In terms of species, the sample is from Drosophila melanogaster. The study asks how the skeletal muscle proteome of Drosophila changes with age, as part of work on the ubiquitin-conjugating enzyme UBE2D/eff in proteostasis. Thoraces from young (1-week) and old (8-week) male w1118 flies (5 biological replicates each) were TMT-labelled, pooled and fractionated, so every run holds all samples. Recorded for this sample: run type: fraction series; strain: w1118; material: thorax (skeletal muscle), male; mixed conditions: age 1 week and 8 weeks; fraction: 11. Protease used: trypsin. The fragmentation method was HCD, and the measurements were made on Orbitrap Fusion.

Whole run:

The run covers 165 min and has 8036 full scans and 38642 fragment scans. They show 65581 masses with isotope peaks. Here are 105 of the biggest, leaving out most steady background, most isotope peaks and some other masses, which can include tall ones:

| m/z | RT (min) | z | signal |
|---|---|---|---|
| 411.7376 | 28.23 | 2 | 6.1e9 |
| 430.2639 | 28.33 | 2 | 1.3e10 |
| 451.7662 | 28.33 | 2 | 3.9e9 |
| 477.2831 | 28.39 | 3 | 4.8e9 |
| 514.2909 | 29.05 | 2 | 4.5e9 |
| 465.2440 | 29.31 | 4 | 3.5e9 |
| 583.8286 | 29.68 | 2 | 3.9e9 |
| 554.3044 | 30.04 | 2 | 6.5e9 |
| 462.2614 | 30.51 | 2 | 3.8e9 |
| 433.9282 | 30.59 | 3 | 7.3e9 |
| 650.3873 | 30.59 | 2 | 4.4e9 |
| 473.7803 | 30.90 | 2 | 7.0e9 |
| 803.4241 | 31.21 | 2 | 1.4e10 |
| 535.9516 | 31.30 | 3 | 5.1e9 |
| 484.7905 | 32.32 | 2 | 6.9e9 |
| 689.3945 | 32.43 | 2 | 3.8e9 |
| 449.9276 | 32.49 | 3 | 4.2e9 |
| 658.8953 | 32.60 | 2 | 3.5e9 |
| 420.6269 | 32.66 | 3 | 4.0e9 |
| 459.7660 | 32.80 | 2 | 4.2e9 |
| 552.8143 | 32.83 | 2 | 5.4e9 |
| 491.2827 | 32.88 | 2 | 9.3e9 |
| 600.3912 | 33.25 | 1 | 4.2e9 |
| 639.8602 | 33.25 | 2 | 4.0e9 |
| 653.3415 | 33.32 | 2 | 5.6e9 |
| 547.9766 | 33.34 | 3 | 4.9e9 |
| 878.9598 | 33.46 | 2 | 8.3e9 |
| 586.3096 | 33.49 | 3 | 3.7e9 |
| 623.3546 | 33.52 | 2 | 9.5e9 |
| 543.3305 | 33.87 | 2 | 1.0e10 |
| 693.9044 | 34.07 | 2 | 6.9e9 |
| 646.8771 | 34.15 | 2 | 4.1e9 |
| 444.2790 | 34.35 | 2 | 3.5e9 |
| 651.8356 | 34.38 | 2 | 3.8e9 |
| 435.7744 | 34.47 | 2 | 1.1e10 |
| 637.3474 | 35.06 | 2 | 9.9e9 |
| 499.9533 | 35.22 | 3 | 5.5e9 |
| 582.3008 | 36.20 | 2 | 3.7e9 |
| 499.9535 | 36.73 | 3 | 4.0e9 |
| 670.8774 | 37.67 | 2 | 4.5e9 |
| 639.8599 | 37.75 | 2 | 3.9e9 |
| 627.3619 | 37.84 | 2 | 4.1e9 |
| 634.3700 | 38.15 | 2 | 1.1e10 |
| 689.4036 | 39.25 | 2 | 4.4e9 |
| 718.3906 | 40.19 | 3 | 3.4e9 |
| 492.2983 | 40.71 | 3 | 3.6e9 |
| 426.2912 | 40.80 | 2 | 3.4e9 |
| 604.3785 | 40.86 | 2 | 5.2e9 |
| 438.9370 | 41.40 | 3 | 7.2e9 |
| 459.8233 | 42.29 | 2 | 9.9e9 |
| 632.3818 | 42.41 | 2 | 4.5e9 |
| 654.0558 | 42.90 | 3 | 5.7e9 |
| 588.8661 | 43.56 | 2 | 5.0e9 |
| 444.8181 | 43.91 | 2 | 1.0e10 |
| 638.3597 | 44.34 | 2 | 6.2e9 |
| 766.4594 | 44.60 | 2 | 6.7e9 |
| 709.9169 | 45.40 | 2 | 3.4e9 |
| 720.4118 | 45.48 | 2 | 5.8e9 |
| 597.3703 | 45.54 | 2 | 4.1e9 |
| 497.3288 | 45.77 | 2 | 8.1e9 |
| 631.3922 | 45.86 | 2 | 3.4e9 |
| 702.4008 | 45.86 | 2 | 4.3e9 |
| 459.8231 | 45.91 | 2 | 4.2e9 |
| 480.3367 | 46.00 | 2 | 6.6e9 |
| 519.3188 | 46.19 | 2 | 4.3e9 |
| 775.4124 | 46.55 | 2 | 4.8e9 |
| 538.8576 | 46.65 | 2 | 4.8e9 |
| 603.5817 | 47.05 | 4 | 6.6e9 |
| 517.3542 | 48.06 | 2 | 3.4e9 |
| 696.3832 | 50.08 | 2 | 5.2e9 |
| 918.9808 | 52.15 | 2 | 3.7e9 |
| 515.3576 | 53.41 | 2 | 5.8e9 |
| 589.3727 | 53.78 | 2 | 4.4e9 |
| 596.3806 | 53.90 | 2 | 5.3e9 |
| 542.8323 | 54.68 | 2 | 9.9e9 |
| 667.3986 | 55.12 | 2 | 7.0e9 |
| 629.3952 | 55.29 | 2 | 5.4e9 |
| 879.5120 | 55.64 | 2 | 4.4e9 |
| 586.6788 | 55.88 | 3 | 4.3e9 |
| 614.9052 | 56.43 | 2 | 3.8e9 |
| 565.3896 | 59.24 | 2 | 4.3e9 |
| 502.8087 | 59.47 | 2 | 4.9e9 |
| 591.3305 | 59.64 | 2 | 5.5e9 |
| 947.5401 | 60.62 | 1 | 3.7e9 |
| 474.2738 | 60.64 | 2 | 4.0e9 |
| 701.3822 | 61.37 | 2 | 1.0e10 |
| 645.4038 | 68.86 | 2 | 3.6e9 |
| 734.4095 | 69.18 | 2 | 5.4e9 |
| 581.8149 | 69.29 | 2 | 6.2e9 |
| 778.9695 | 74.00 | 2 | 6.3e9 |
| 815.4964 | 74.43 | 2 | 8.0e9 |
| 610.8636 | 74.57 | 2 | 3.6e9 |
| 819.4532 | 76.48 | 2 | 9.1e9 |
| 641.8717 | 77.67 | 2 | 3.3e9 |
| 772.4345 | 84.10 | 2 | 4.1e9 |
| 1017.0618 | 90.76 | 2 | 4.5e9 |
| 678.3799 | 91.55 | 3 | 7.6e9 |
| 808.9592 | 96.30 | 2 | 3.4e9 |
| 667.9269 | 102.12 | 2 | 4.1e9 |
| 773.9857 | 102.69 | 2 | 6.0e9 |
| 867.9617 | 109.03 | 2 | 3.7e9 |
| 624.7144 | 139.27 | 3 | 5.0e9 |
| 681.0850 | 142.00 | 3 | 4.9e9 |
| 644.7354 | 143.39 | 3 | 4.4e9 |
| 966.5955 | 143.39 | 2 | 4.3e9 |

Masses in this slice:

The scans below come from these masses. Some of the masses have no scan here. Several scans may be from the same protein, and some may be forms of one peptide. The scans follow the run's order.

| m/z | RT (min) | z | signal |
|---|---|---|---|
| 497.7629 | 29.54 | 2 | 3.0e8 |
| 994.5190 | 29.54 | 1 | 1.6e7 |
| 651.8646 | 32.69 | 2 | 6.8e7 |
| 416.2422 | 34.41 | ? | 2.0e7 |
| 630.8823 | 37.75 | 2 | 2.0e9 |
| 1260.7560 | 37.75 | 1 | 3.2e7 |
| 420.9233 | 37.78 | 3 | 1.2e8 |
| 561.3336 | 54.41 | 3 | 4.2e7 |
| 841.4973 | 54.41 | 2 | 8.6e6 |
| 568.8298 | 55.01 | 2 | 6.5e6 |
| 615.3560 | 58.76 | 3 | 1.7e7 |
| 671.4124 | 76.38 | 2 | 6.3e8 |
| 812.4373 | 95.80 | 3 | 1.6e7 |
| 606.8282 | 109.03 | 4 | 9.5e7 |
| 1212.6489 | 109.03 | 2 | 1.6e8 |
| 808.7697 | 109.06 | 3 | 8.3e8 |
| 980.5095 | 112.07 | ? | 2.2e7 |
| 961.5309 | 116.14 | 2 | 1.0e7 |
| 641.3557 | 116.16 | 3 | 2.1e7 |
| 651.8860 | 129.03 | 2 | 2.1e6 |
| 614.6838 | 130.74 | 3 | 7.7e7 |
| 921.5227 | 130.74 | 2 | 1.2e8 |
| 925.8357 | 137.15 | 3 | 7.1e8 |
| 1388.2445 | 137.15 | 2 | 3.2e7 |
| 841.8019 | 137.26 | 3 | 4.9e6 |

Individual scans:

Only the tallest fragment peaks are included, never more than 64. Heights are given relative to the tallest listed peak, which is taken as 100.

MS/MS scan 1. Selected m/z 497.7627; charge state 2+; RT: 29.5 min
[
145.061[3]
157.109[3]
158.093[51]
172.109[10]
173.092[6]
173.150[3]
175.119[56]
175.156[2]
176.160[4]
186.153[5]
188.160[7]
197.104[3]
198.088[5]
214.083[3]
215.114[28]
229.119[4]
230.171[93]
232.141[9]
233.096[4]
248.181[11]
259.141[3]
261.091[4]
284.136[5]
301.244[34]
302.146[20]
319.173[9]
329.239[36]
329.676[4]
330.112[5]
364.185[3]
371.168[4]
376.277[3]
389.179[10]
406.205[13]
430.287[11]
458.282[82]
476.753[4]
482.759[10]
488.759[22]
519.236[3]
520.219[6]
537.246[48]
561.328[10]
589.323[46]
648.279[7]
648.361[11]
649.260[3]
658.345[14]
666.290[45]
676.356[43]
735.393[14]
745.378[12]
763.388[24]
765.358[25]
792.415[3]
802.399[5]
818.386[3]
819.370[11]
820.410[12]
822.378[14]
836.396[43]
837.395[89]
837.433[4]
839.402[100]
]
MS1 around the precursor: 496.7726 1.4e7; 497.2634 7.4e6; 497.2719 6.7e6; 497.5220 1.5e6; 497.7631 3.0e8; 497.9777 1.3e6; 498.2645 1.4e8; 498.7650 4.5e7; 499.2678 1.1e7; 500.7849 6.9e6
Best candidate: (tmt)-VEMSSGR
P(correct): 99%
Source protein: RNA-binding protein 1 (Rbp1, Q02427)
Fragment assignments: internal-SG 145.061, y1-H2O 157.109, y1-NH3 158.093, y1 175.119, y2-NH3 215.114, tag ion 230.171, y2 232.141, internal-EM-CO 233.096, internal-EM 261.091, a1 301.244, y3-NH3 302.146, y3 319.173, b1 329.239, y4-NH3 389.179, y4 406.205, a2 430.287, b2 458.282, p-H2O^2 488.759, y5-H2O 519.236, y5-NH3 520.219, y5 537.246, a3 561.328, b3 589.323, y6-H2O 648.279, a4 648.361, y6-NH3 649.260, b4-H2O 658.345, y6 666.290, b4 676.356, a5 735.393, b5-H2O 745.378, b5 763.388, a6 792.415, b6-H2O 802.399, b6 820.410

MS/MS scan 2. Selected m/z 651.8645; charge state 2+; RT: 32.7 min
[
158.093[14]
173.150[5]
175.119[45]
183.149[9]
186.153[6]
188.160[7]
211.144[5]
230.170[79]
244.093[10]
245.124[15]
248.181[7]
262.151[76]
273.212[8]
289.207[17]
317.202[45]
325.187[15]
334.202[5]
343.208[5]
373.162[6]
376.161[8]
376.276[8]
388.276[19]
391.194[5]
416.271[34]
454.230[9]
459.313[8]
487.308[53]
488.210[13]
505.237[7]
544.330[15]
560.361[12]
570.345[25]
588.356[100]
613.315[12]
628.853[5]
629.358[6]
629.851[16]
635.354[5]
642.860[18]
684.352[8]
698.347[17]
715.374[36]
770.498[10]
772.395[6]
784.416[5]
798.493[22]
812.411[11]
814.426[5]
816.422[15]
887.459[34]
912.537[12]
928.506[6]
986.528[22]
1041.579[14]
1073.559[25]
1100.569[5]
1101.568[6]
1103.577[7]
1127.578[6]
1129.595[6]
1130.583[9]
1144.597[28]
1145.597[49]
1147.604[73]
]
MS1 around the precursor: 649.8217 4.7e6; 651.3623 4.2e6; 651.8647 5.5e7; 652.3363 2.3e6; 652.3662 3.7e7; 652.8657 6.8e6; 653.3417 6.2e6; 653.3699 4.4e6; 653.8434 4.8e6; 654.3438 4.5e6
Best candidate: (tmt)-SVATPINESR
P(correct): 99%
Source protein: Spaghetti-squash activator, isoform C (sqa, A1Z7Y7)
Fragment assignments: y1-NH3 158.093, y1 175.119, internal-PI-CO 183.149, internal-PI 211.144, tag ion 230.170, internal-NE 244.093, y2-NH3 245.124, y2 262.151, a1 289.207, b1 317.202, internal-PIN 325.187, a2 388.276, y3 391.194, b2 416.271, internal-PINE 454.230, a3 459.313, b3 487.308, y4-NH3 488.210, y4 505.237, a4 560.361, b4-H2O 570.345, b4 588.356, p-H2O^2 642.860, y6-NH3 698.347, y6 715.374, a6 770.498, b6 798.493, y7 816.422, y8 887.459, b7 912.537, y9 986.528, b8 1041.579

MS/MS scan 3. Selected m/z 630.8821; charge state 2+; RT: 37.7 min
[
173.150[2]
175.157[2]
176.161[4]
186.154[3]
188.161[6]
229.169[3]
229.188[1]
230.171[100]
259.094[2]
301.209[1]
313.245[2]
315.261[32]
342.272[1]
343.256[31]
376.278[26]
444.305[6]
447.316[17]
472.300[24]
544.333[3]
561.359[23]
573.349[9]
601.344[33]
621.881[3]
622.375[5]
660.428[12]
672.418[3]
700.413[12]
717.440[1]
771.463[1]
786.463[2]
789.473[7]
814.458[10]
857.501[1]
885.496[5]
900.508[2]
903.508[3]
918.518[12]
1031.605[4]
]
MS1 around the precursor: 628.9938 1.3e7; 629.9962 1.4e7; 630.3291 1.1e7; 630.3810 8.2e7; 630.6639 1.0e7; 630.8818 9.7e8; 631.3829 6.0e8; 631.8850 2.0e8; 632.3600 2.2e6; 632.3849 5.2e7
Best candidate: (tmt)-IEEVNAK(tmt)
P(correct): 99%
Source protein: Hulk, isoform F (hlk, E1JGY6)
Fragment assignments: tag ion 230.171, internal-EE 259.094, a1 315.261, b1 343.256, y1 376.278, a2 444.305, y2 447.316, b2 472.300, y3-NH3 544.333, y3 561.359, a3 573.349, b3 601.344, p-H2O^2 621.881, p-NH3^2 622.375, y4 660.428, a4 672.418, b4 700.413, y5-H2O 771.463, a5 786.463, y5 789.473, b5 814.458, a6 857.501, b6 885.496, y6-H2O 900.508, y6 918.518

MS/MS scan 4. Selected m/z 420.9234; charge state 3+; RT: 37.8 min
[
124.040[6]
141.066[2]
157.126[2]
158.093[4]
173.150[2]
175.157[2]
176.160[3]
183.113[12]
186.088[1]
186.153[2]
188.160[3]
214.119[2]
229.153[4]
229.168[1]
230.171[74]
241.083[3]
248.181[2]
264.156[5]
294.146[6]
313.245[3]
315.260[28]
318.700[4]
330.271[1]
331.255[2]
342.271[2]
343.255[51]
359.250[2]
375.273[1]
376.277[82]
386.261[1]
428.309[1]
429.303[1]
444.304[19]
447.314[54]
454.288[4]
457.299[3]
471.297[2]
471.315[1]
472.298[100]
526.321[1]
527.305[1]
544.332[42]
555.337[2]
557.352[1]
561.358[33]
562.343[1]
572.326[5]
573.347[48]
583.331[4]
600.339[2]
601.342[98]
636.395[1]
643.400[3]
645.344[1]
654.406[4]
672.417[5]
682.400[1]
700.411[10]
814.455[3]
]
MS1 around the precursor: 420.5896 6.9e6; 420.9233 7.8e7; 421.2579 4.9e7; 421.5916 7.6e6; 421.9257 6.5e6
Same neutral mass as scan 3, in a different charge state and at about the same time. Shared peaks include scan 3's b1, b2, b3, b4, b5, y1, y2 and y3.
Best candidate: (tmt)-IEEVNAK(tmt)
P(correct): 99%
Source protein: Hulk, isoform F (hlk, E1JGY6)
Fragment assignments: internal-NA-CO 158.093, internal-NA 186.088, internal-VN 214.119, tag ion 230.171, a1 315.260, b1 343.255, y1-NH3 359.250, y1 376.277, y2-H2O 429.303, a2 444.304, y2 447.314, b2-H2O 454.288, b2 472.298, y3-NH3 544.332, y3 561.358, a3 573.347, b3-H2O 583.331, b3 601.342, y4-NH3 643.400, a4 672.417, b4-H2O 682.400, b4 700.411, b5 814.455

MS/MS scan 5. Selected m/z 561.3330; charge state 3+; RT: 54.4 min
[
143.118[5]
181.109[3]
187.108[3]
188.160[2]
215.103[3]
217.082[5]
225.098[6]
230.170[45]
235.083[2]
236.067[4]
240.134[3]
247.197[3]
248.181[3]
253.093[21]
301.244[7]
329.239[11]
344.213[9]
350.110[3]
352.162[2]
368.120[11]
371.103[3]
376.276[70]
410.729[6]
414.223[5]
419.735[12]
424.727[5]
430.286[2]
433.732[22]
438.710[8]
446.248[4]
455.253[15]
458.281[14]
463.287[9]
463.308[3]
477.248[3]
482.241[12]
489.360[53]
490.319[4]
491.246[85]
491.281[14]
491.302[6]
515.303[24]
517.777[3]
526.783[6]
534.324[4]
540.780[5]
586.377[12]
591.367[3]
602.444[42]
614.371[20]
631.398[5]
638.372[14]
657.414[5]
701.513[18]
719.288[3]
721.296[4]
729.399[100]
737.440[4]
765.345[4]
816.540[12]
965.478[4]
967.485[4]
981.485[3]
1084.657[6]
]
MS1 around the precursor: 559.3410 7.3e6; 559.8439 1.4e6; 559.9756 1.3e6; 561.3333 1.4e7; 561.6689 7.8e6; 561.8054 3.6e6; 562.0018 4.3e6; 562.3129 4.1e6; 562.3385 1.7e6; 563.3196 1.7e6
Best candidate: (tmt)-VEGVDHDVLIK(tmt)
P(correct): 99%
Source protein: Tyrosine 3-monooxygenase (ple, P18459)
Fragment assignments: internal-VD-CO 187.108, internal-VD 215.103, internal-DH-CO 225.098, tag ion 230.170, internal-DH 253.093, a1 301.244, b1 329.239, internal-VDH 352.162, internal-DHD 368.120, y1 376.276, b6-H2O^2 424.727, a2 430.286, b6^2 433.732, b2 458.281, b7-H2O^2 482.241, y2 489.360, b7^2 491.246, b3 515.303, b8^2 540.780, a4 586.377, y3 602.444, b4 614.371, y4 701.513, b5 729.399, y5 816.540, b7 981.485

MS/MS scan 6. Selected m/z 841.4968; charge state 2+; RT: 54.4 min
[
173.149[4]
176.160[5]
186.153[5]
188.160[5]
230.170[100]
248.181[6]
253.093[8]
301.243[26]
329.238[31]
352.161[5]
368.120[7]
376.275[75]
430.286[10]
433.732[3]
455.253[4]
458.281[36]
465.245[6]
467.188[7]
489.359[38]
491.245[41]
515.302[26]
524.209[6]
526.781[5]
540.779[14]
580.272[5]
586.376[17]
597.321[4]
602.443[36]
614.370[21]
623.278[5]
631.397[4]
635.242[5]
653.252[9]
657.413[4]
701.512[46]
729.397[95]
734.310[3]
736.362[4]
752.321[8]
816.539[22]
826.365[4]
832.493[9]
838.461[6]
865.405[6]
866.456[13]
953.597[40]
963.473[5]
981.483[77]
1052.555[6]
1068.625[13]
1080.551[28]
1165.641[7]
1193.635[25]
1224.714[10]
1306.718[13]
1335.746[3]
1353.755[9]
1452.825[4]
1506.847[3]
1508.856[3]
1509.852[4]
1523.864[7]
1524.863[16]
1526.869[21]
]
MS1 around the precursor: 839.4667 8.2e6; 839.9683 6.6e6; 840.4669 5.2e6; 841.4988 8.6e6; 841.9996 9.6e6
The same neutral mass as scan 5, in a different charge state and at about the same time. Recurring here: scan 5's b7, b7^2, b8^2, y1, y2, y3, y4 and y5.
Best candidate: (tmt)-VEGVDHDVLIK(tmt)
P(correct): 99%
Source protein: Tyrosine 3-monooxygenase (ple, P18459)
Fragment assignments: tag ion 230.170, internal-DH 253.093, a1 301.243, b1 329.238, internal-VDH 352.161, internal-DHD 368.120, y1 376.275, a2 430.286, b6^2 433.732, b2 458.281, internal-HDVL 465.245, internal-VDHD 467.188, y2 489.359, b7^2 491.245, b3 515.302, b8^2 540.779, a4 586.376, b9^2 597.321, y3 602.443, b4 614.370, y4 701.512, b5 729.397, y5 816.539, p-H2O^2 832.493, a6 838.461, b6 866.456, y6 953.597, b7-H2O 963.473, b7 981.483, a8 1052.555, y7 1068.625, b8 1080.551, a9 1165.641, b9 1193.635, y9 1224.714, b10 1306.718, y10-H2O 1335.746, y10 1353.755

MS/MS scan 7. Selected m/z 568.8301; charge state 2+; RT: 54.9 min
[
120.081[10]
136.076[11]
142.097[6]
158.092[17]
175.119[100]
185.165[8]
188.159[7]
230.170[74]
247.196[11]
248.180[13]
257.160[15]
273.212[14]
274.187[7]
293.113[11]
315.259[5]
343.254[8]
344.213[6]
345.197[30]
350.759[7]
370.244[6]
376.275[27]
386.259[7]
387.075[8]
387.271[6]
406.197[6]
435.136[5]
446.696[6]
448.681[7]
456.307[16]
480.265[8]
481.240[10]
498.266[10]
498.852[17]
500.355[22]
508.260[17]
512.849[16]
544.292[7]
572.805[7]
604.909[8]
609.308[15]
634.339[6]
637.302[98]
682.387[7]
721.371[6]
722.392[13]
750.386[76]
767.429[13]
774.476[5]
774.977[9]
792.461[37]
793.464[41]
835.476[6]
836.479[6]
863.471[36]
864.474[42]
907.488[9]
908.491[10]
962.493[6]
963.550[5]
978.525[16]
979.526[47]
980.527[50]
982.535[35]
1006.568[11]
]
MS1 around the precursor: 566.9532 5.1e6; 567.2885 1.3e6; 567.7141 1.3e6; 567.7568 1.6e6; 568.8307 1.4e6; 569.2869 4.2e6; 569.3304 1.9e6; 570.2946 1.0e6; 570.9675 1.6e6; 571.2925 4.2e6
Best candidate: (tmt)-DYEILVR
P(correct): 99%
Source protein: Pyridine nucleotide-disulfide oxidoreductase domain-containing protein 1 (Pyroxd1, Q9VIP2)
Fragment assignments: imm(Y) 136.076, y1-NH3 158.092, y1 175.119, tag ion 230.170, y2-NH3 257.160, y2 274.187, internal-YE 293.113, b1 345.197, y3-NH3 370.244, y3 387.271, internal-YEI 406.197, a2 480.265, y4 500.355, b2 508.260, a3 609.308, b3 637.302, a4 722.392, b4 750.386, y6 792.461, a5 835.476, a5 M+1 836.479, b5 863.471

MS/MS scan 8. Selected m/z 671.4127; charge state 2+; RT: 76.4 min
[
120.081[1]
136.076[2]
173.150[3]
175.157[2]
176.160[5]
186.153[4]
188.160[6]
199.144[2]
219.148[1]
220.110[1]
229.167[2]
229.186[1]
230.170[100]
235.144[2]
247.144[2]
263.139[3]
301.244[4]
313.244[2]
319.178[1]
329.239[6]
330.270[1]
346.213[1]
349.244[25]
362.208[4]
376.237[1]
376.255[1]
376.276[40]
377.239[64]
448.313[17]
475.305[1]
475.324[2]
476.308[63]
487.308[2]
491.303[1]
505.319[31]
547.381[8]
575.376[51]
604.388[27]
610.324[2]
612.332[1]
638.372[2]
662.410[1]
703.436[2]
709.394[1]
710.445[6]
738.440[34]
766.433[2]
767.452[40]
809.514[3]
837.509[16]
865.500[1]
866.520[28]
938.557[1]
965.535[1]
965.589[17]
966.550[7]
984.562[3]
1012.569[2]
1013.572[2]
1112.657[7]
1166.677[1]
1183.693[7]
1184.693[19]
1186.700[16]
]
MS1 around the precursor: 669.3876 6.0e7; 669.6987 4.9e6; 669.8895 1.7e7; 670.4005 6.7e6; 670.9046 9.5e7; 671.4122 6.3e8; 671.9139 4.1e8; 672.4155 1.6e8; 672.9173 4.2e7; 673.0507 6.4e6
Best candidate: (tmt)-FVVYVEK(tmt)
P(correct): 99%
Source protein: GEO07453p1 (RpL26, Q9VVU2)
Fragment assignments: imm(F) 120.081, imm(Y) 136.076, internal-VV 199.144, tag ion 230.170, internal-VY-CO 235.144, internal-VY 263.139, a1 349.244, internal-VVY 362.208, y1 376.276, b1 377.239, a2 448.313, b2 476.308, y2-H2O 487.308, y2 505.319, a3 547.381, b3 575.376, y3 604.388, p-H2O^2 662.410, a4 710.445, b4 738.440, y4 767.452, a5 809.514, b5 837.509, y5 866.520, a6 938.557, y6 965.589, b6 966.550

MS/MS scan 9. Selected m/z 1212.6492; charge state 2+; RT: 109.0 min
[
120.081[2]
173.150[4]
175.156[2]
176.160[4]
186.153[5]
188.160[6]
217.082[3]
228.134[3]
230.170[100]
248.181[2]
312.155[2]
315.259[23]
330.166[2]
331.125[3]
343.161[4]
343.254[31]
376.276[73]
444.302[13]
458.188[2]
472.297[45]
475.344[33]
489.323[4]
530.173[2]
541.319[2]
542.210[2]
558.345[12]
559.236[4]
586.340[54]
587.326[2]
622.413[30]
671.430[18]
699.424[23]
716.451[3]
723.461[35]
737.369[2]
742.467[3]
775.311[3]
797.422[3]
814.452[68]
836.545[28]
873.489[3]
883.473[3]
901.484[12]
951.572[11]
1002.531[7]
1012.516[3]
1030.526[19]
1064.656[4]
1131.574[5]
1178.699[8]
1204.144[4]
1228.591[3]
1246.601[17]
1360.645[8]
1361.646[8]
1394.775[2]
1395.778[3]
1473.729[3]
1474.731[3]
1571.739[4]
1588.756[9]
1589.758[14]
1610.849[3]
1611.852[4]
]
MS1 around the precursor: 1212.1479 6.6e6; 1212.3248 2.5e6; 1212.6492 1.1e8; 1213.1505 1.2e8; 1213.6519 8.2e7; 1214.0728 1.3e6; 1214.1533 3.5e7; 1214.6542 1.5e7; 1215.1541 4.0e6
Best candidate: (tmt)-LENIDSETDNLDITFVK(tmt)
P(correct): 99%
Source protein: Hulk, isoform F (hlk, E1JGY6)
Fragment assignments: imm(F) 120.081, internal-SE 217.082, internal-NI 228.134, tag ion 230.170, internal-DIT-H2O 312.155, a1 315.259, internal-DIT 330.166, internal-TDN 331.125, internal-NID 343.161, b1 343.254, y1 376.276, a2 444.302, internal-DNLD 458.188, b2 472.297, y2 475.344, a3 558.345, b3 586.340, y3 622.413, a4 671.430, b4 699.424, y4 723.461, b5-NH3 797.422, b5 814.452, y5 836.545, a6 873.489, b6-H2O 883.473, b6 901.484, y6 951.572, a7 1002.531, b7-H2O 1012.516, b7 1030.526, y7 1064.656, b8 1131.574, y8 1178.699, p-NH3^2 1204.144, b9-H2O 1228.591, b9 1246.601, b10 1360.645, b10 M+1 1361.646, y10 1394.775, y10 M+1 1395.778, b11 1473.729, b11 M+1 1474.731, b12-NH3 1571.739, b12 1588.756, b12 M+1 1589.758, y12 1610.849, y12 M+1 1611.852

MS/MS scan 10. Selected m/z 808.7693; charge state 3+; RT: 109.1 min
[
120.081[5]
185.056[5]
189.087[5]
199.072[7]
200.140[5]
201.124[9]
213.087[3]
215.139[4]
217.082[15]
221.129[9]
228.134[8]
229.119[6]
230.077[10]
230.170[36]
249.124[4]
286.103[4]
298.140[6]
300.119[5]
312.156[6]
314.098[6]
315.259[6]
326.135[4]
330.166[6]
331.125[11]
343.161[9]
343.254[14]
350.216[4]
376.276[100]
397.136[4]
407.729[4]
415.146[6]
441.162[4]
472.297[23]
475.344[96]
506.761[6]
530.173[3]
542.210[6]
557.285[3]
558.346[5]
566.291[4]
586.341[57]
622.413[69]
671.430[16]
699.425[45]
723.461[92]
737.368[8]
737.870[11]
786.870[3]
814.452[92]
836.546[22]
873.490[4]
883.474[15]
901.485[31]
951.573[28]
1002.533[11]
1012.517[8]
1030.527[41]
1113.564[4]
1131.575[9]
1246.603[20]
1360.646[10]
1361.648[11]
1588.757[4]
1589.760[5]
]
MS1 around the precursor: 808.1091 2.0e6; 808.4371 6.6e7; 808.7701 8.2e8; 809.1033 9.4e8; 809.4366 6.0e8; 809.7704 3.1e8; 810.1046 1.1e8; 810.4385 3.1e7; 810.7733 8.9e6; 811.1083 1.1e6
Same neutral mass as scan 9, in a different charge state and at about the same time. The peaks in common include scan 9's b10, b12, y1, y2, y3, y4, y5 and y6.
Best candidate: (tmt)-LENIDSETDNLDITFVK(tmt)
P(correct): 99%
Source protein: Hulk, isoform F (hlk, E1JGY6)
Fragment assignments: imm(F) 120.081, internal-SE-CO 189.087, internal-SE-H2O 199.072, internal-NI-CO 200.140, internal-ID-CO 201.124, internal-IT 215.139, internal-SE 217.082, internal-TF-CO 221.129, internal-NI 228.134, internal-ID 229.119, internal-DN 230.077, tag ion 230.170, internal-TF 249.124, internal-DIT-H2O 312.156, a1 315.259, internal-DIT 330.166, internal-TDN 331.125, internal-NID 343.161, b1 343.254, y1 376.276, b2 472.297, y2 475.344, a3 558.346, b3 586.341, y3 622.413, a4 671.430, b4 699.425, y4 723.461, b5 814.452, y5 836.546, a6 873.490, b6-H2O 883.474, b6 901.485, y6 951.573, a7 1002.533, b7-H2O 1012.517, b7 1030.527, b8-H2O 1113.564, b8 1131.575, b9 1246.603, b10 1360.646, b10 M+1 1361.648, b12 1588.757, b12 M+1 1589.760

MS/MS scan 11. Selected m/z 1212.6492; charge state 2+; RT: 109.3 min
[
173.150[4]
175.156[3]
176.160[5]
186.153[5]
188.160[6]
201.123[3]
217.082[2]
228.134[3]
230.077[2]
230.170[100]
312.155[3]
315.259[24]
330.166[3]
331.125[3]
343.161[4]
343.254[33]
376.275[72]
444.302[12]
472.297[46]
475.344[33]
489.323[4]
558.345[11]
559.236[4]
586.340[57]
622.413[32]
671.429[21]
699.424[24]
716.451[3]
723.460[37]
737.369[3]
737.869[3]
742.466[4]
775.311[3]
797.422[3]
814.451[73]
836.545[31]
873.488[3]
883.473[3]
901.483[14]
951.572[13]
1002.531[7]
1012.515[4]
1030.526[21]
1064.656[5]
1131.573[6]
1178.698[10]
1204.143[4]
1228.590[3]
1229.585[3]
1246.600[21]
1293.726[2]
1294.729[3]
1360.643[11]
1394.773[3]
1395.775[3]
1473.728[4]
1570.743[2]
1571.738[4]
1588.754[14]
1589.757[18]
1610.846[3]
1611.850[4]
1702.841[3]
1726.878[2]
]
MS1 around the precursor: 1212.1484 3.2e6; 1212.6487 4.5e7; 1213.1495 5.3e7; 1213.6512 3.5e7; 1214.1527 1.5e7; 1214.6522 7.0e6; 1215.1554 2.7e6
The same precursor as scan 9 and at about the same time. Recurring here: that scan's y3, y4, y5, y6, y7, y8, y10 and y12.
Best candidate: (tmt)-LENIDSETDNLDITFVK(tmt)
P(correct): 99%
Source protein: Hulk, isoform F (hlk, E1JGY6)
Fragment assignments: internal-SE 217.082, internal-NI 228.134, internal-DN 230.077, tag ion 230.170, internal-DIT-H2O 312.155, a1 315.259, internal-DIT 330.166, internal-TDN 331.125, internal-NID 343.161, b1 343.254, y1 376.275, a2 444.302, b2 472.297, y2 475.344, a3 558.345, b3 586.340, y3 622.413, a4 671.429, b4 699.424, y4 723.460, b5-NH3 797.422, b5 814.451, y5 836.545, a6 873.488, b6-H2O 883.473, b6 901.483, y6 951.572, a7 1002.531, b7-H2O 1012.515, b7 1030.526, y7 1064.656, b8 1131.573, y8 1178.698, p-NH3^2 1204.143, b9-H2O 1228.590, b9-NH3 1229.585, b9 1246.600, y9 1293.726, y9 M+1 1294.729, b10 1360.643, y10 1394.773, y10 M+1 1395.775, b11 1473.728, b12-H2O 1570.743, b12-NH3 1571.738, b12 1588.754, b12 M+1 1589.757, y12 1610.846, y12 M+1 1611.850

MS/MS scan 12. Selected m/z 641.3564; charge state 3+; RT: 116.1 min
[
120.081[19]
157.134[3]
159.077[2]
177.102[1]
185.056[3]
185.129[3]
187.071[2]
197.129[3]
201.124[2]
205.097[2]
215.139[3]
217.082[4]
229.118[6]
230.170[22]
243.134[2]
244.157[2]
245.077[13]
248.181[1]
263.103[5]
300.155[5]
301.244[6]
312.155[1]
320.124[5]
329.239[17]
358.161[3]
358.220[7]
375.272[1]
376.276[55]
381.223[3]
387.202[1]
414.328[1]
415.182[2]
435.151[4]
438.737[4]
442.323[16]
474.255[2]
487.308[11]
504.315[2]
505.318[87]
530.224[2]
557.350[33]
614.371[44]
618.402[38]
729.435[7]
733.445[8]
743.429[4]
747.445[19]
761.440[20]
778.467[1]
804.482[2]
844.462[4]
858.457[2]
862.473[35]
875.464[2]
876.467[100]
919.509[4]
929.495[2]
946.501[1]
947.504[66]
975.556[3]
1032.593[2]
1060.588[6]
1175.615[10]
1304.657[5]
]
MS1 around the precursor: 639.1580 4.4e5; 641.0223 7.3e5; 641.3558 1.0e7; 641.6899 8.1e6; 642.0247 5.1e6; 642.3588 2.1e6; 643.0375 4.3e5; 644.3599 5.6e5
Best candidate: (tmt)-VIDGFDALDELEK(tmt)
P(correct): 99%
Source protein: Peptidyl-prolyl cis-trans isomerase (CG11777-RA, B6IDS9)
Fragment assignments: imm(F) 120.081, internal-AL-CO 157.134, internal-DA-CO 159.077, internal-GF-CO 177.102, internal-AL 185.129, internal-DA 187.071, internal-ID-CO 201.124, internal-GF 205.097, internal-EL-CO 215.139, internal-DE-CO 217.082, internal-ID 229.118, tag ion 230.170, internal-EL 243.134, y2-H2O^2 244.157, internal-DE 245.077, internal-FD 263.103, internal-DAL 300.155, a1 301.244, internal-DGF 320.124, b1 329.239, internal-LDE 358.161, y1 376.276, a2 414.328, internal-DALD 415.182, internal-DGFD 435.151, b2 442.323, y2-H2O 487.308, y2 505.318, b3 557.350, b4 614.371, y3 618.402, y4-H2O 729.435, a5 733.445, b5-H2O 743.429, y4 747.445, b5 761.440, y5-H2O 844.462, b6-H2O 858.457, y5 862.473, b6 876.467, a7 919.509, b7-H2O 929.495, b7 947.504, y6 975.556, a8 1032.593, b8 1060.588, b9 1175.615, b10 1304.657

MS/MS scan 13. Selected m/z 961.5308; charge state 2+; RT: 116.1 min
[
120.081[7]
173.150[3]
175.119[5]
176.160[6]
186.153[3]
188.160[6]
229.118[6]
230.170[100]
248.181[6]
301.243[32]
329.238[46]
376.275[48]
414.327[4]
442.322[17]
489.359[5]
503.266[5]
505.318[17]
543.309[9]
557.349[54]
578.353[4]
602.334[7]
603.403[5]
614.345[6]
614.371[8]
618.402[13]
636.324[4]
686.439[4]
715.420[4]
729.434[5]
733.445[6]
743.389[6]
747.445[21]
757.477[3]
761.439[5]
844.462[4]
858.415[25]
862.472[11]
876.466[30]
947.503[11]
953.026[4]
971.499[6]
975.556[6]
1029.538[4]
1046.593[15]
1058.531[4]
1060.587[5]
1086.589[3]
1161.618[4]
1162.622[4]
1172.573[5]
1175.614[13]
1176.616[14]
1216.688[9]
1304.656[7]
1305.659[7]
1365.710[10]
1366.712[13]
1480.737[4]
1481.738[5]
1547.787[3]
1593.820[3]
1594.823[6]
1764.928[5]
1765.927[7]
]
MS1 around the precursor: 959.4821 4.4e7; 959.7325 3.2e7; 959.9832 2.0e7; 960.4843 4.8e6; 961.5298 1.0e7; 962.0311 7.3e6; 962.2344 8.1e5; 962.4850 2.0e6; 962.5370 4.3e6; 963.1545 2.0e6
The same neutral mass as scan 12, at another charge and at about the same time. Shared peaks include that scan's b9, b10, y1, y2, y3, y4, y5 and y6.
Best candidate: (tmt)-VIDGFDALDELEK(tmt)
P(correct): 99%
Source protein: Peptidyl-prolyl cis-trans isomerase (CG11777-RA, B6IDS9)
Fragment assignments: imm(F) 120.081, internal-ID 229.118, tag ion 230.170, a1 301.243, b1 329.238, y1 376.275, a2 414.327, b2 442.322, y2 505.318, b3 557.349, b4 614.371, y3 618.402, y4-H2O 729.434, a5 733.445, y4 747.445, b5 761.439, y5-H2O 844.462, y5 862.472, b6 876.466, b7 947.503, y6 975.556, y7 1046.593, b8 1060.587, y8 1161.618, y8 M+1 1162.622, b9 1175.614, b9 M+1 1176.616, b10 1304.656, b10 M+1 1305.659, y10 1365.710, y10 M+1 1366.712, y11 1480.737, y11 M+1 1481.738, y12 1593.820, y12 M+1 1594.823

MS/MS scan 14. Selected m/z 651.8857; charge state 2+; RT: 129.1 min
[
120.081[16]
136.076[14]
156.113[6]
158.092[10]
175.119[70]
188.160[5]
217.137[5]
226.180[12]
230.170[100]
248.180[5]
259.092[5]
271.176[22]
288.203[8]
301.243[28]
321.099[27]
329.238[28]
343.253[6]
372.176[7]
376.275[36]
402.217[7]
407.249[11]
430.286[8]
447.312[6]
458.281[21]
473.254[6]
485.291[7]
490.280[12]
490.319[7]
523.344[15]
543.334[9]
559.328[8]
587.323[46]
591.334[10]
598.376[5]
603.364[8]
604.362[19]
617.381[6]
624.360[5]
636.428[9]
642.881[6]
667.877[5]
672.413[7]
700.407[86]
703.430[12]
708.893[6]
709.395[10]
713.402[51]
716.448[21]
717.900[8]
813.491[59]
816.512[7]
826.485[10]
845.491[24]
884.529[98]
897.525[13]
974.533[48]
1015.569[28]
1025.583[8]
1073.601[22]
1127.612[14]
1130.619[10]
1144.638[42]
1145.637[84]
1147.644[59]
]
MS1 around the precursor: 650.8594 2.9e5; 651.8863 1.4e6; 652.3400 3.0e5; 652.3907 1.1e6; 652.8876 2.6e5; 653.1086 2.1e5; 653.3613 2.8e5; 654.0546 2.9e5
Best candidate: (tmt)-VEELIAMLR
P(correct): 99%
Source protein: Probable phosphorylase b kinase regulatory subunit alpha (CG7766, Q9W391)
Fragment assignments: y1-NH3 158.092, y1 175.119, tag ion 230.170, internal-EE 259.092, y2-NH3 271.176, y2 288.203, a1 301.243, b1 329.238, internal-EEL 372.176, y3-NH3 402.217, a2 430.286, b2 458.281, y4-NH3 473.254, y4 490.280, a3 559.328, b3 587.323, y5 603.364, p-H2O^2 642.881, a4 672.413, b4 700.407, y6 716.448, b5 813.491, y7 845.491, b6 884.529, y8 974.533, b7 1015.569

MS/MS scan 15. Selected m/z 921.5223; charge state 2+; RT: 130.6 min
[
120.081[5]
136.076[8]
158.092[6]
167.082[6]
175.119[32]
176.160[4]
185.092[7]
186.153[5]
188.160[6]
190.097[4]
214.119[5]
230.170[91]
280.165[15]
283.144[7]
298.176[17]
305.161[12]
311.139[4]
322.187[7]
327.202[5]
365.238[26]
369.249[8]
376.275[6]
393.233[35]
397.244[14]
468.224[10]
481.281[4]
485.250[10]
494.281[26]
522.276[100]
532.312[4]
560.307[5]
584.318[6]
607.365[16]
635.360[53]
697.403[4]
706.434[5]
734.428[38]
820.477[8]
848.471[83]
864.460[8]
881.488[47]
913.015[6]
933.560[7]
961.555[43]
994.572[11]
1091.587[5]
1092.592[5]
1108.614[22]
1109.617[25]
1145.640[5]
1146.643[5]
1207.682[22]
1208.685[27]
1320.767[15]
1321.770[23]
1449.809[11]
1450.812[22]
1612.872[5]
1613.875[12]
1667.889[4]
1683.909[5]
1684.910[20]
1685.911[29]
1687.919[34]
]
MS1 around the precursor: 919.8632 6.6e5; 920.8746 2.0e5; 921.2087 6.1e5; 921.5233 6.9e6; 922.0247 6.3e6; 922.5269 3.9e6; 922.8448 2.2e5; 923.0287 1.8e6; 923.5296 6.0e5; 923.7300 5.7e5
Best candidate: (tmt)-YEIVNIPSLVYFR
P(correct): 99%
Source protein: Hulk, isoform F (hlk, E1JGY6)
Fragment assignments: imm(F) 120.081, imm(Y) 136.076, y1-NH3 158.092, internal-PS-H2O 167.082, y1 175.119, internal-PS 185.092, internal-VN 214.119, tag ion 230.170, internal-IPS-H2O 280.165, internal-YF-CO 283.144, internal-IPS 298.176, y2-NH3 305.161, internal-YF 311.139, y2 322.187, internal-IVN 327.202, a1 365.238, b1 393.233, internal-PSLV 397.244, y3-NH3 468.224, y3 485.250, a2 494.281, b2 522.276, internal-PSLVY 560.307, y4 584.318, a3 607.365, b3 635.360, y5 697.403, a4 706.434, b4 734.428, a5 820.477, b5 848.471, y7-NH3 864.460, y7 881.488, p-NH3^2 913.015, a6 933.560, b6 961.555, y8 994.572, y9-NH3 1091.587, y9-NH3 M+1 1092.592, y9 1108.614, y9 M+1 1109.617, b8 1145.640, b8 M+1 1146.643, y10 1207.682, y10 M+1 1208.685, y11 1320.767, y11 M+1 1321.770, y12 1449.809

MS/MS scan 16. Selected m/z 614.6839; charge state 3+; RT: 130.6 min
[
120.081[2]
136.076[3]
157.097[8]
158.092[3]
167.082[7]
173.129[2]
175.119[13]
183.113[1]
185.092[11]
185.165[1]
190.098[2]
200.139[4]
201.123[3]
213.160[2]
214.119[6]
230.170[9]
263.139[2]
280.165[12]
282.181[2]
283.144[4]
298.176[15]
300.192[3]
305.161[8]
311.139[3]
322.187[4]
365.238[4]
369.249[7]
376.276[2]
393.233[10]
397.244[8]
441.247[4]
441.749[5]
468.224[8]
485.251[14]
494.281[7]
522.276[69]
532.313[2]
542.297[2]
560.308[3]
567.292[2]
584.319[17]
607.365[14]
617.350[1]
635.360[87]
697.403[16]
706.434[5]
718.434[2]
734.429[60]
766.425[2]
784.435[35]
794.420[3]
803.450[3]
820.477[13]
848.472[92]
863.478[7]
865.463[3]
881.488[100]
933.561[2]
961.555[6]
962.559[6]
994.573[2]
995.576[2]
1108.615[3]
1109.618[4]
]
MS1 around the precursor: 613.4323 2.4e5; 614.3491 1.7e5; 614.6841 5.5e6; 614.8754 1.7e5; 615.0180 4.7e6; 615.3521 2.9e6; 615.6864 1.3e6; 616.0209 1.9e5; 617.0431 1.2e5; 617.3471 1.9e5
Same neutral mass as scan 15, in a different charge state and at about the same time. The peaks in common include scan 15's y1, y2, y3, y4, y5, y7, y8 and y9.
Best candidate: (tmt)-YEIVNIPSLVYFR
P(correct): 99%
Source protein: Hulk, isoform F (hlk, E1JGY6)
Fragment assignments: imm(F) 120.081, imm(Y) 136.076, internal-PS-CO 157.097, y1-NH3 158.092, internal-PS-H2O 167.082, internal-SL-CO 173.129, y1 175.119, internal-SL-H2O 183.113, internal-PS 185.092, internal-IV-CO 185.165, internal-SL 201.123, internal-IV 213.160, internal-VN 214.119, tag ion 230.170, internal-VY 263.139, internal-IPS-H2O 280.165, internal-SLV-H2O 282.181, internal-YF-CO 283.144, internal-IPS 298.176, internal-SLV 300.192, y2-NH3 305.161, internal-YF 311.139, y2 322.187, a1 365.238, b1 393.233, internal-PSLV 397.244, y7^2 441.247, y3-NH3 468.224, y3 485.251, a2 494.281, b2 522.276, internal-PSLVY 560.308, y4-NH3 567.292, y4 584.319, a3 607.365, b3-H2O 617.350, b3 635.360, y5 697.403, a4 706.434, b4 734.429, y6-H2O 766.425, y6 784.435, a5 820.477, b5 848.472, y7-H2O 863.478, y7 881.488, a6 933.561, b6 961.555, b6 M+1 962.559, y8 994.573, y8 M+1 995.576, y9 1108.615

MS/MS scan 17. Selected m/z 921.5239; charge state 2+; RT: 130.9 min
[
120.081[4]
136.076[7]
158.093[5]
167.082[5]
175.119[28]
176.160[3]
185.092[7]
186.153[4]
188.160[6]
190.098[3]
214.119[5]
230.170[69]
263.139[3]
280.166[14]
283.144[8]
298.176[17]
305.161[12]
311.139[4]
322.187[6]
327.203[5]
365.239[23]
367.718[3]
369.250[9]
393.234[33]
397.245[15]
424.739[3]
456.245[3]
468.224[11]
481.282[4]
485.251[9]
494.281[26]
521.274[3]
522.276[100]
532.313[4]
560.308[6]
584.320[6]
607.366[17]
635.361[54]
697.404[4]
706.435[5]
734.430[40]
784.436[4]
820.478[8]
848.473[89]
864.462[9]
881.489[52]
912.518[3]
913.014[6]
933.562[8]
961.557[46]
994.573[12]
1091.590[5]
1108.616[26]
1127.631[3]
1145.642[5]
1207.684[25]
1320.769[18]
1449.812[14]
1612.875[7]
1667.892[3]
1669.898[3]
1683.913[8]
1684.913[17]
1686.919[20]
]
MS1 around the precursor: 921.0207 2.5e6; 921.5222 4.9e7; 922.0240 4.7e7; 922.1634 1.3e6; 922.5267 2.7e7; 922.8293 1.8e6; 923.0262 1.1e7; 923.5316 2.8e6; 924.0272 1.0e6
Same precursor as scan 15 and at about the same time. Recurring here: scan 15's y4, y5, y7, y8, y9, y10, y11 and y12.
Best candidate: (tmt)-YEIVNIPSLVYFR
P(correct): 99%
Source protein: Hulk, isoform F (hlk, E1JGY6)
Fragment assignments: imm(F) 120.081, imm(Y) 136.076, y1-NH3 158.093, internal-PS-H2O 167.082, y1 175.119, internal-PS 185.092, internal-VN 214.119, tag ion 230.170, internal-VY 263.139, internal-IPS-H2O 280.166, internal-YF-CO 283.144, internal-IPS 298.176, y2-NH3 305.161, internal-YF 311.139, y2 322.187, internal-IVN 327.203, a1 365.239, b1 393.234, internal-PSLV 397.245, internal-EIVN 456.245, y3-NH3 468.224, y3 485.251, a2 494.281, b2 522.276, internal-PSLVY 560.308, y4 584.320, a3 607.366, b3 635.361, y5 697.404, a4 706.435, b4 734.430, y6 784.436, a5 820.478, b5 848.473, y7-NH3 864.462, y7 881.489, p-H2O^2 912.518, p-NH3^2 913.014, a6 933.562, b6 961.557, y8 994.573, y9-NH3 1091.590, y9 1108.616, b8-H2O 1127.631, b8 1145.642, y10 1207.684, y11 1320.769, y12 1449.812

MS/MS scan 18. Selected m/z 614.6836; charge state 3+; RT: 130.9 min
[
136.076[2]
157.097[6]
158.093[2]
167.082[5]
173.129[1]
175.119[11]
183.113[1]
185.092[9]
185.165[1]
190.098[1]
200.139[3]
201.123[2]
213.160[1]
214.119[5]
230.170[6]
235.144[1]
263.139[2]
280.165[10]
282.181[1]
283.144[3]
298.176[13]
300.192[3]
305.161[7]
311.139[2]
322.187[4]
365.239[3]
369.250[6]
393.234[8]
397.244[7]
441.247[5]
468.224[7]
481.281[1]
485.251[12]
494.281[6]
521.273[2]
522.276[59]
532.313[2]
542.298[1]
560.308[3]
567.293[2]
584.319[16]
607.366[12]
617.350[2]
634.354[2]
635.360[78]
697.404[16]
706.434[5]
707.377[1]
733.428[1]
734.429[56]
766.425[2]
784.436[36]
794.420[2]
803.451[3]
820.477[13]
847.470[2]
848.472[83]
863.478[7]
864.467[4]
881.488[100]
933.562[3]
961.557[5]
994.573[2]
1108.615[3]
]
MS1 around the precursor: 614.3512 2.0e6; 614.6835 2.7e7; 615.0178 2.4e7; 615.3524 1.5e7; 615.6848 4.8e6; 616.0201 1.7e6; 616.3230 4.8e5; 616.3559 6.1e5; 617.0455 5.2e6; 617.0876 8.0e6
Same precursor as scan 16 and at about the same time. Recurring here: that scan's y3, y4, y5, y6, y7, y7^2, y8 and y9.
Best candidate: (tmt)-YEIVNIPSLVYFR
P(correct): 99%
Source protein: Hulk, isoform F (hlk, E1JGY6)
Fragment assignments: imm(Y) 136.076, internal-PS-CO 157.097, y1-NH3 158.093, internal-PS-H2O 167.082, internal-SL-CO 173.129, y1 175.119, internal-SL-H2O 183.113, internal-PS 185.092, internal-IV-CO 185.165, internal-SL 201.123, internal-IV 213.160, internal-VN 214.119, tag ion 230.170, internal-VY-CO 235.144, internal-VY 263.139, internal-IPS-H2O 280.165, internal-SLV-H2O 282.181, internal-YF-CO 283.144, internal-IPS 298.176, internal-SLV 300.192, y2-NH3 305.161, internal-YF 311.139, y2 322.187, a1 365.239, b1 393.234, internal-PSLV 397.244, y7^2 441.247, y3-NH3 468.224, y3 485.251, a2 494.281, b2 522.276, internal-PSLVY 560.308, y4-NH3 567.293, y4 584.319, a3 607.366, b3-H2O 617.350, b3 635.360, y5 697.404, a4 706.434, internal-PSLVYF 707.377, b4 734.429, y6-H2O 766.425, y6 784.436, a5 820.477, b5 848.472, y7-H2O 863.478, y7-NH3 864.467, y7 881.488, a6 933.562, b6 961.557, y8 994.573, y9 1108.615

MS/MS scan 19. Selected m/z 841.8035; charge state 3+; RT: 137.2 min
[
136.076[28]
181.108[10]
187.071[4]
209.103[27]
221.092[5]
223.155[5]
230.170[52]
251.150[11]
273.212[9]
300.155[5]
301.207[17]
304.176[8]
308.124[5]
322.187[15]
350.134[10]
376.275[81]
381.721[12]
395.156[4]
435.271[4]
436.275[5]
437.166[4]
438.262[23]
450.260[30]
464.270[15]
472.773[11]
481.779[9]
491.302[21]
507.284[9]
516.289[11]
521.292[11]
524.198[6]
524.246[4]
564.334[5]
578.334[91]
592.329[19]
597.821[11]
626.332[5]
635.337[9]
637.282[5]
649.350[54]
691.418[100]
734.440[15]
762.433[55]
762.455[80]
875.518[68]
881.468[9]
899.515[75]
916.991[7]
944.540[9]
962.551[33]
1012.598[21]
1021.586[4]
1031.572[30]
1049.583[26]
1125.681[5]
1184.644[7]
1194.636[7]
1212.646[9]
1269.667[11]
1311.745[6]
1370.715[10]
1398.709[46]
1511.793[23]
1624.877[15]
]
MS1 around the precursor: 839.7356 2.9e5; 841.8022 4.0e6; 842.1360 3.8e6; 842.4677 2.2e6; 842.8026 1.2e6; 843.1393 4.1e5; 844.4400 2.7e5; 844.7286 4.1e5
Best candidate: (tmt)-AYGAGLLSSYGELLHAISDK(tmt)
P(correct): 99%
Source protein: Tyrosine 3-monooxygenase (ple, P18459)
Fragment assignments: imm(Y) 136.076, internal-HA-CO 181.108, internal-GE 187.071, internal-HA 209.103, internal-YG 221.092, internal-LH-CO 223.155, tag ion 230.170, internal-LH 251.150, a1 273.212, internal-GEL 300.155, b1 301.207, internal-SYG 308.124, internal-LHA 322.187, internal-YGE 350.134, y1 376.275, internal-SSYG 395.156, internal-LLHA 435.271, a2 436.275, internal-SYGE 437.166, y6^2 450.260, b2 464.270, y2 491.302, b3 521.292, a4 564.334, y3 578.334, b4 592.329, b5 649.350, y4 691.418, a6 734.440, b6 762.433, y5 762.455, b7 875.518, b15^2 881.468, y6 899.515, b16^2 916.991, b8-H2O 944.540, b8 962.551, y7 1012.598, a9 1021.586, b9-H2O 1031.572, b9 1049.583, y8 1125.681, a10 1184.644, b10-H2O 1194.636, b10 1212.646, b11 1269.667, y10 1311.745, a12 1370.715, b12 1398.709, b13 1511.793, b14 1624.877

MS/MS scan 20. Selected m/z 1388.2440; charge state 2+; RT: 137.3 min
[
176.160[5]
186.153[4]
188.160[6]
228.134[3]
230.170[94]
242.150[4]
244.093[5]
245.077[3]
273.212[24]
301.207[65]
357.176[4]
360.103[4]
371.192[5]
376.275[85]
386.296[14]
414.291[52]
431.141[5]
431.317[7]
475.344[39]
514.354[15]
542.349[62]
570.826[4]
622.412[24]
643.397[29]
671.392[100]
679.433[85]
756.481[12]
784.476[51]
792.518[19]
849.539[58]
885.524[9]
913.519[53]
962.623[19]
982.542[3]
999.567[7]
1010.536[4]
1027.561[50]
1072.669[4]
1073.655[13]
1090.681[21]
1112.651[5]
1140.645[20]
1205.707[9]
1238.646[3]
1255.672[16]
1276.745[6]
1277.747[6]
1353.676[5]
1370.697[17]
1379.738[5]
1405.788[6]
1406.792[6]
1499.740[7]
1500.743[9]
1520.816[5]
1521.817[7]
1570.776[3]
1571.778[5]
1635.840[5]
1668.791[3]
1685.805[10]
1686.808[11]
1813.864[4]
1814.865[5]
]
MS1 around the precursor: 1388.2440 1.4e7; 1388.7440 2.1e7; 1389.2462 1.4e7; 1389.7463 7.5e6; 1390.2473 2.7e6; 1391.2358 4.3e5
Best candidate: (tmt)-ALQELENIDDEADQLGIGFVK(tmt)
P(correct): 99%
Source protein: Hulk, isoform F (hlk, E1JGY6)
Fragment assignments: internal-NI 228.134, tag ion 230.170, internal-LQ 242.150, internal-EN 244.093, internal-DE 245.077, a1 273.212, b1 301.207, internal-LEN 357.176, internal-DDE 360.103, internal-LQE 371.192, y1 376.275, a2 386.296, b2 414.291, internal-DDEA 431.141, y2 475.344, a3 514.354, b3 542.349, y3 622.412, a4 643.397, b4 671.392, y4 679.433, a5 756.481, b5 784.476, y5 792.518, y6 849.539, a6 885.524, b6 913.519, y7 962.623, a7 999.567, b7-NH3 1010.536, b7 1027.561, y8-NH3 1073.655, y8 1090.681, a8 1112.651, b8 1140.645, y9 1205.707, b9-NH3 1238.646, b9 1255.672, y10 1276.745, y10 M+1 1277.747, b10-NH3 1353.676, b10 1370.697, p-NH3^2 1379.738, y11 1405.788, y11 M+1 1406.792, b11 1499.740, b11 M+1 1500.743, y12 1520.816, y12 M+1 1521.817, b12 1570.776, b12 M+1 1571.778, y13 1635.840, b13-NH3 1668.791, b13 1685.805, b13 M+1 1686.808, b14 1813.864, b14 M+1 1814.865

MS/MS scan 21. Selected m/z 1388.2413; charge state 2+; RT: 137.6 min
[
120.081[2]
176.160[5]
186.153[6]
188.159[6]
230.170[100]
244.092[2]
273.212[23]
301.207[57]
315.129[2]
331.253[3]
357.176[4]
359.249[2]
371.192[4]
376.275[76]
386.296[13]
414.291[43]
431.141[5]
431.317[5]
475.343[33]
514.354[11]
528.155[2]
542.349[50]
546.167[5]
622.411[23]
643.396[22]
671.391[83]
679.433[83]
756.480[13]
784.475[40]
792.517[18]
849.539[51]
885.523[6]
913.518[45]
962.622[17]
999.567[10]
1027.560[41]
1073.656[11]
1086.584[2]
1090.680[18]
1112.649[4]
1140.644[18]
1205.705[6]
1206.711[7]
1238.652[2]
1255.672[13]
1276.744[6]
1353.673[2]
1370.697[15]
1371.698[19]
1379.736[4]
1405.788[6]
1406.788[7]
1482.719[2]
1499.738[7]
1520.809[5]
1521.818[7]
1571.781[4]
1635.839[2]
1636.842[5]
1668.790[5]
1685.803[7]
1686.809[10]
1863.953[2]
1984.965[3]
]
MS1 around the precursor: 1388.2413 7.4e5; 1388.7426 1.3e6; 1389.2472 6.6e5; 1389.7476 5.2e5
The same precursor as scan 20 and at about the same time. The peaks in common include that scan's y6, y7, y8, y9, y10, y11, y12 and y13.
Best candidate: (tmt)-ALQELENIDDEADQLGIGFVK(tmt)
P(correct): 99%
Source protein: Hulk, isoform F (hlk, E1JGY6)
Fragment assignments: imm(F) 120.081, tag ion 230.170, internal-EN 244.092, a1 273.212, b1 301.207, internal-ADQ 315.129, internal-LEN 357.176, y1-NH3 359.249, internal-LQE 371.192, y1 376.275, a2 386.296, b2 414.291, internal-DDEA 431.141, y2 475.343, a3 514.354, b3 542.349, y3 622.411, a4 643.396, b4 671.391, y4 679.433, a5 756.480, b5 784.475, y5 792.517, y6 849.539, a6 885.523, b6 913.518, y7 962.622, a7 999.567, b7 1027.560, y8-NH3 1073.656, y8 1090.680, a8 1112.649, b8 1140.644, y9 1205.705, y9 M+1 1206.711, b9-NH3 1238.652, b9 1255.672, y10 1276.744, b10-NH3 1353.673, b10 1370.697, b10 M+1 1371.698, p-NH3^2 1379.736, y11 1405.788, y11 M+1 1406.788, b11-NH3 1482.719, b11 1499.738, y12 1520.809, y12 M+1 1521.818, y13 1635.839, b13-NH3 1668.790, b13 1685.803, b13 M+1 1686.809

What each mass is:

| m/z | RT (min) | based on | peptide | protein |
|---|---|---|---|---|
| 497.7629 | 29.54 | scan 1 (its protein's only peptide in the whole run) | (tmt)-VEMSSGR | Rbp1 (rests on one peptide) |
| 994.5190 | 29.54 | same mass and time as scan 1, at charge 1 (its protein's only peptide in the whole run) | (tmt)-VEMSSGR | Rbp1 (rests on one peptide) |
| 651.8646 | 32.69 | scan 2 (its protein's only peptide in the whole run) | (tmt)-SVATPINESR | sqa (rests on one peptide) |
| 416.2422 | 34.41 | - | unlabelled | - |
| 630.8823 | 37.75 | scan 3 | (tmt)-IEEVNAK(tmt) | hlk |
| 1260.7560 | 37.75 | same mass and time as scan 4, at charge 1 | (tmt)-IEEVNAK(tmt) | hlk |
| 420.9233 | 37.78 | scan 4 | (tmt)-IEEVNAK(tmt) | hlk |
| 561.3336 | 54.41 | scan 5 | (tmt)-VEGVDHDVLIK(tmt) | ple |
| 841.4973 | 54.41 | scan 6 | (tmt)-VEGVDHDVLIK(tmt) | ple |
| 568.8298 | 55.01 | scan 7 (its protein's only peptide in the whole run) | (tmt)-DYEILVR | Pyroxd1 (rests on one peptide) |
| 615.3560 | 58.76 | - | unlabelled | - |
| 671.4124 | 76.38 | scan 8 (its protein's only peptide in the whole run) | (tmt)-FVVYVEK(tmt) | RpL26 (rests on one peptide) |
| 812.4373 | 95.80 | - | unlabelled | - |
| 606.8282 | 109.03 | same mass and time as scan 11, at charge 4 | (tmt)-LENIDSETDNLDITFVK(tmt) | hlk |
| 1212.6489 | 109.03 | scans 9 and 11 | (tmt)-LENIDSETDNLDITFVK(tmt) | hlk |
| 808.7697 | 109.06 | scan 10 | (tmt)-LENIDSETDNLDITFVK(tmt) | hlk |
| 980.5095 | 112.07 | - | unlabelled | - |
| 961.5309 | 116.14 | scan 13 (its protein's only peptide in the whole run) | (tmt)-VIDGFDALDELEK(tmt) | Peptidyl-prolyl cis-trans isomerase (B6IDS9) (rests on one peptide) |
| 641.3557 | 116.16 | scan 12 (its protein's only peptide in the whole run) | (tmt)-VIDGFDALDELEK(tmt) | Peptidyl-prolyl cis-trans isomerase (B6IDS9) (rests on one peptide) |
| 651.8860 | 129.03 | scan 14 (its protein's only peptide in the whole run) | (tmt)-VEELIAMLR | CG7766 (rests on one peptide) |
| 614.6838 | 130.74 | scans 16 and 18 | (tmt)-YEIVNIPSLVYFR | hlk |
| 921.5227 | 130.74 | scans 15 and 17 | (tmt)-YEIVNIPSLVYFR | hlk |
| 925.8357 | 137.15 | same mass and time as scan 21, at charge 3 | (tmt)-ALQELENIDDEADQLGIGFVK(tmt) | hlk |
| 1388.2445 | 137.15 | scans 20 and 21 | (tmt)-ALQELENIDDEADQLGIGFVK(tmt) | hlk |
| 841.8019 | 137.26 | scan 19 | (tmt)-AYGAGLLSSYGELLHAISDK(tmt) | ple |

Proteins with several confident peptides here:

- Scans 3, 4, 9, 10, 11, 15, 16, 17, 18, 20 and 21: 4 peptides of Hulk, isoform F (hlk, E1JGY6). These scans cover residues 49-55, 202-222, 1596-1608 and 1678-1694 of its 1786 residues.
- Scans 5, 6 and 19: 2 peptides of Tyrosine 3-monooxygenase (ple, P18459). These scans cover residues 196-206 and 466-485 of its 579 residues.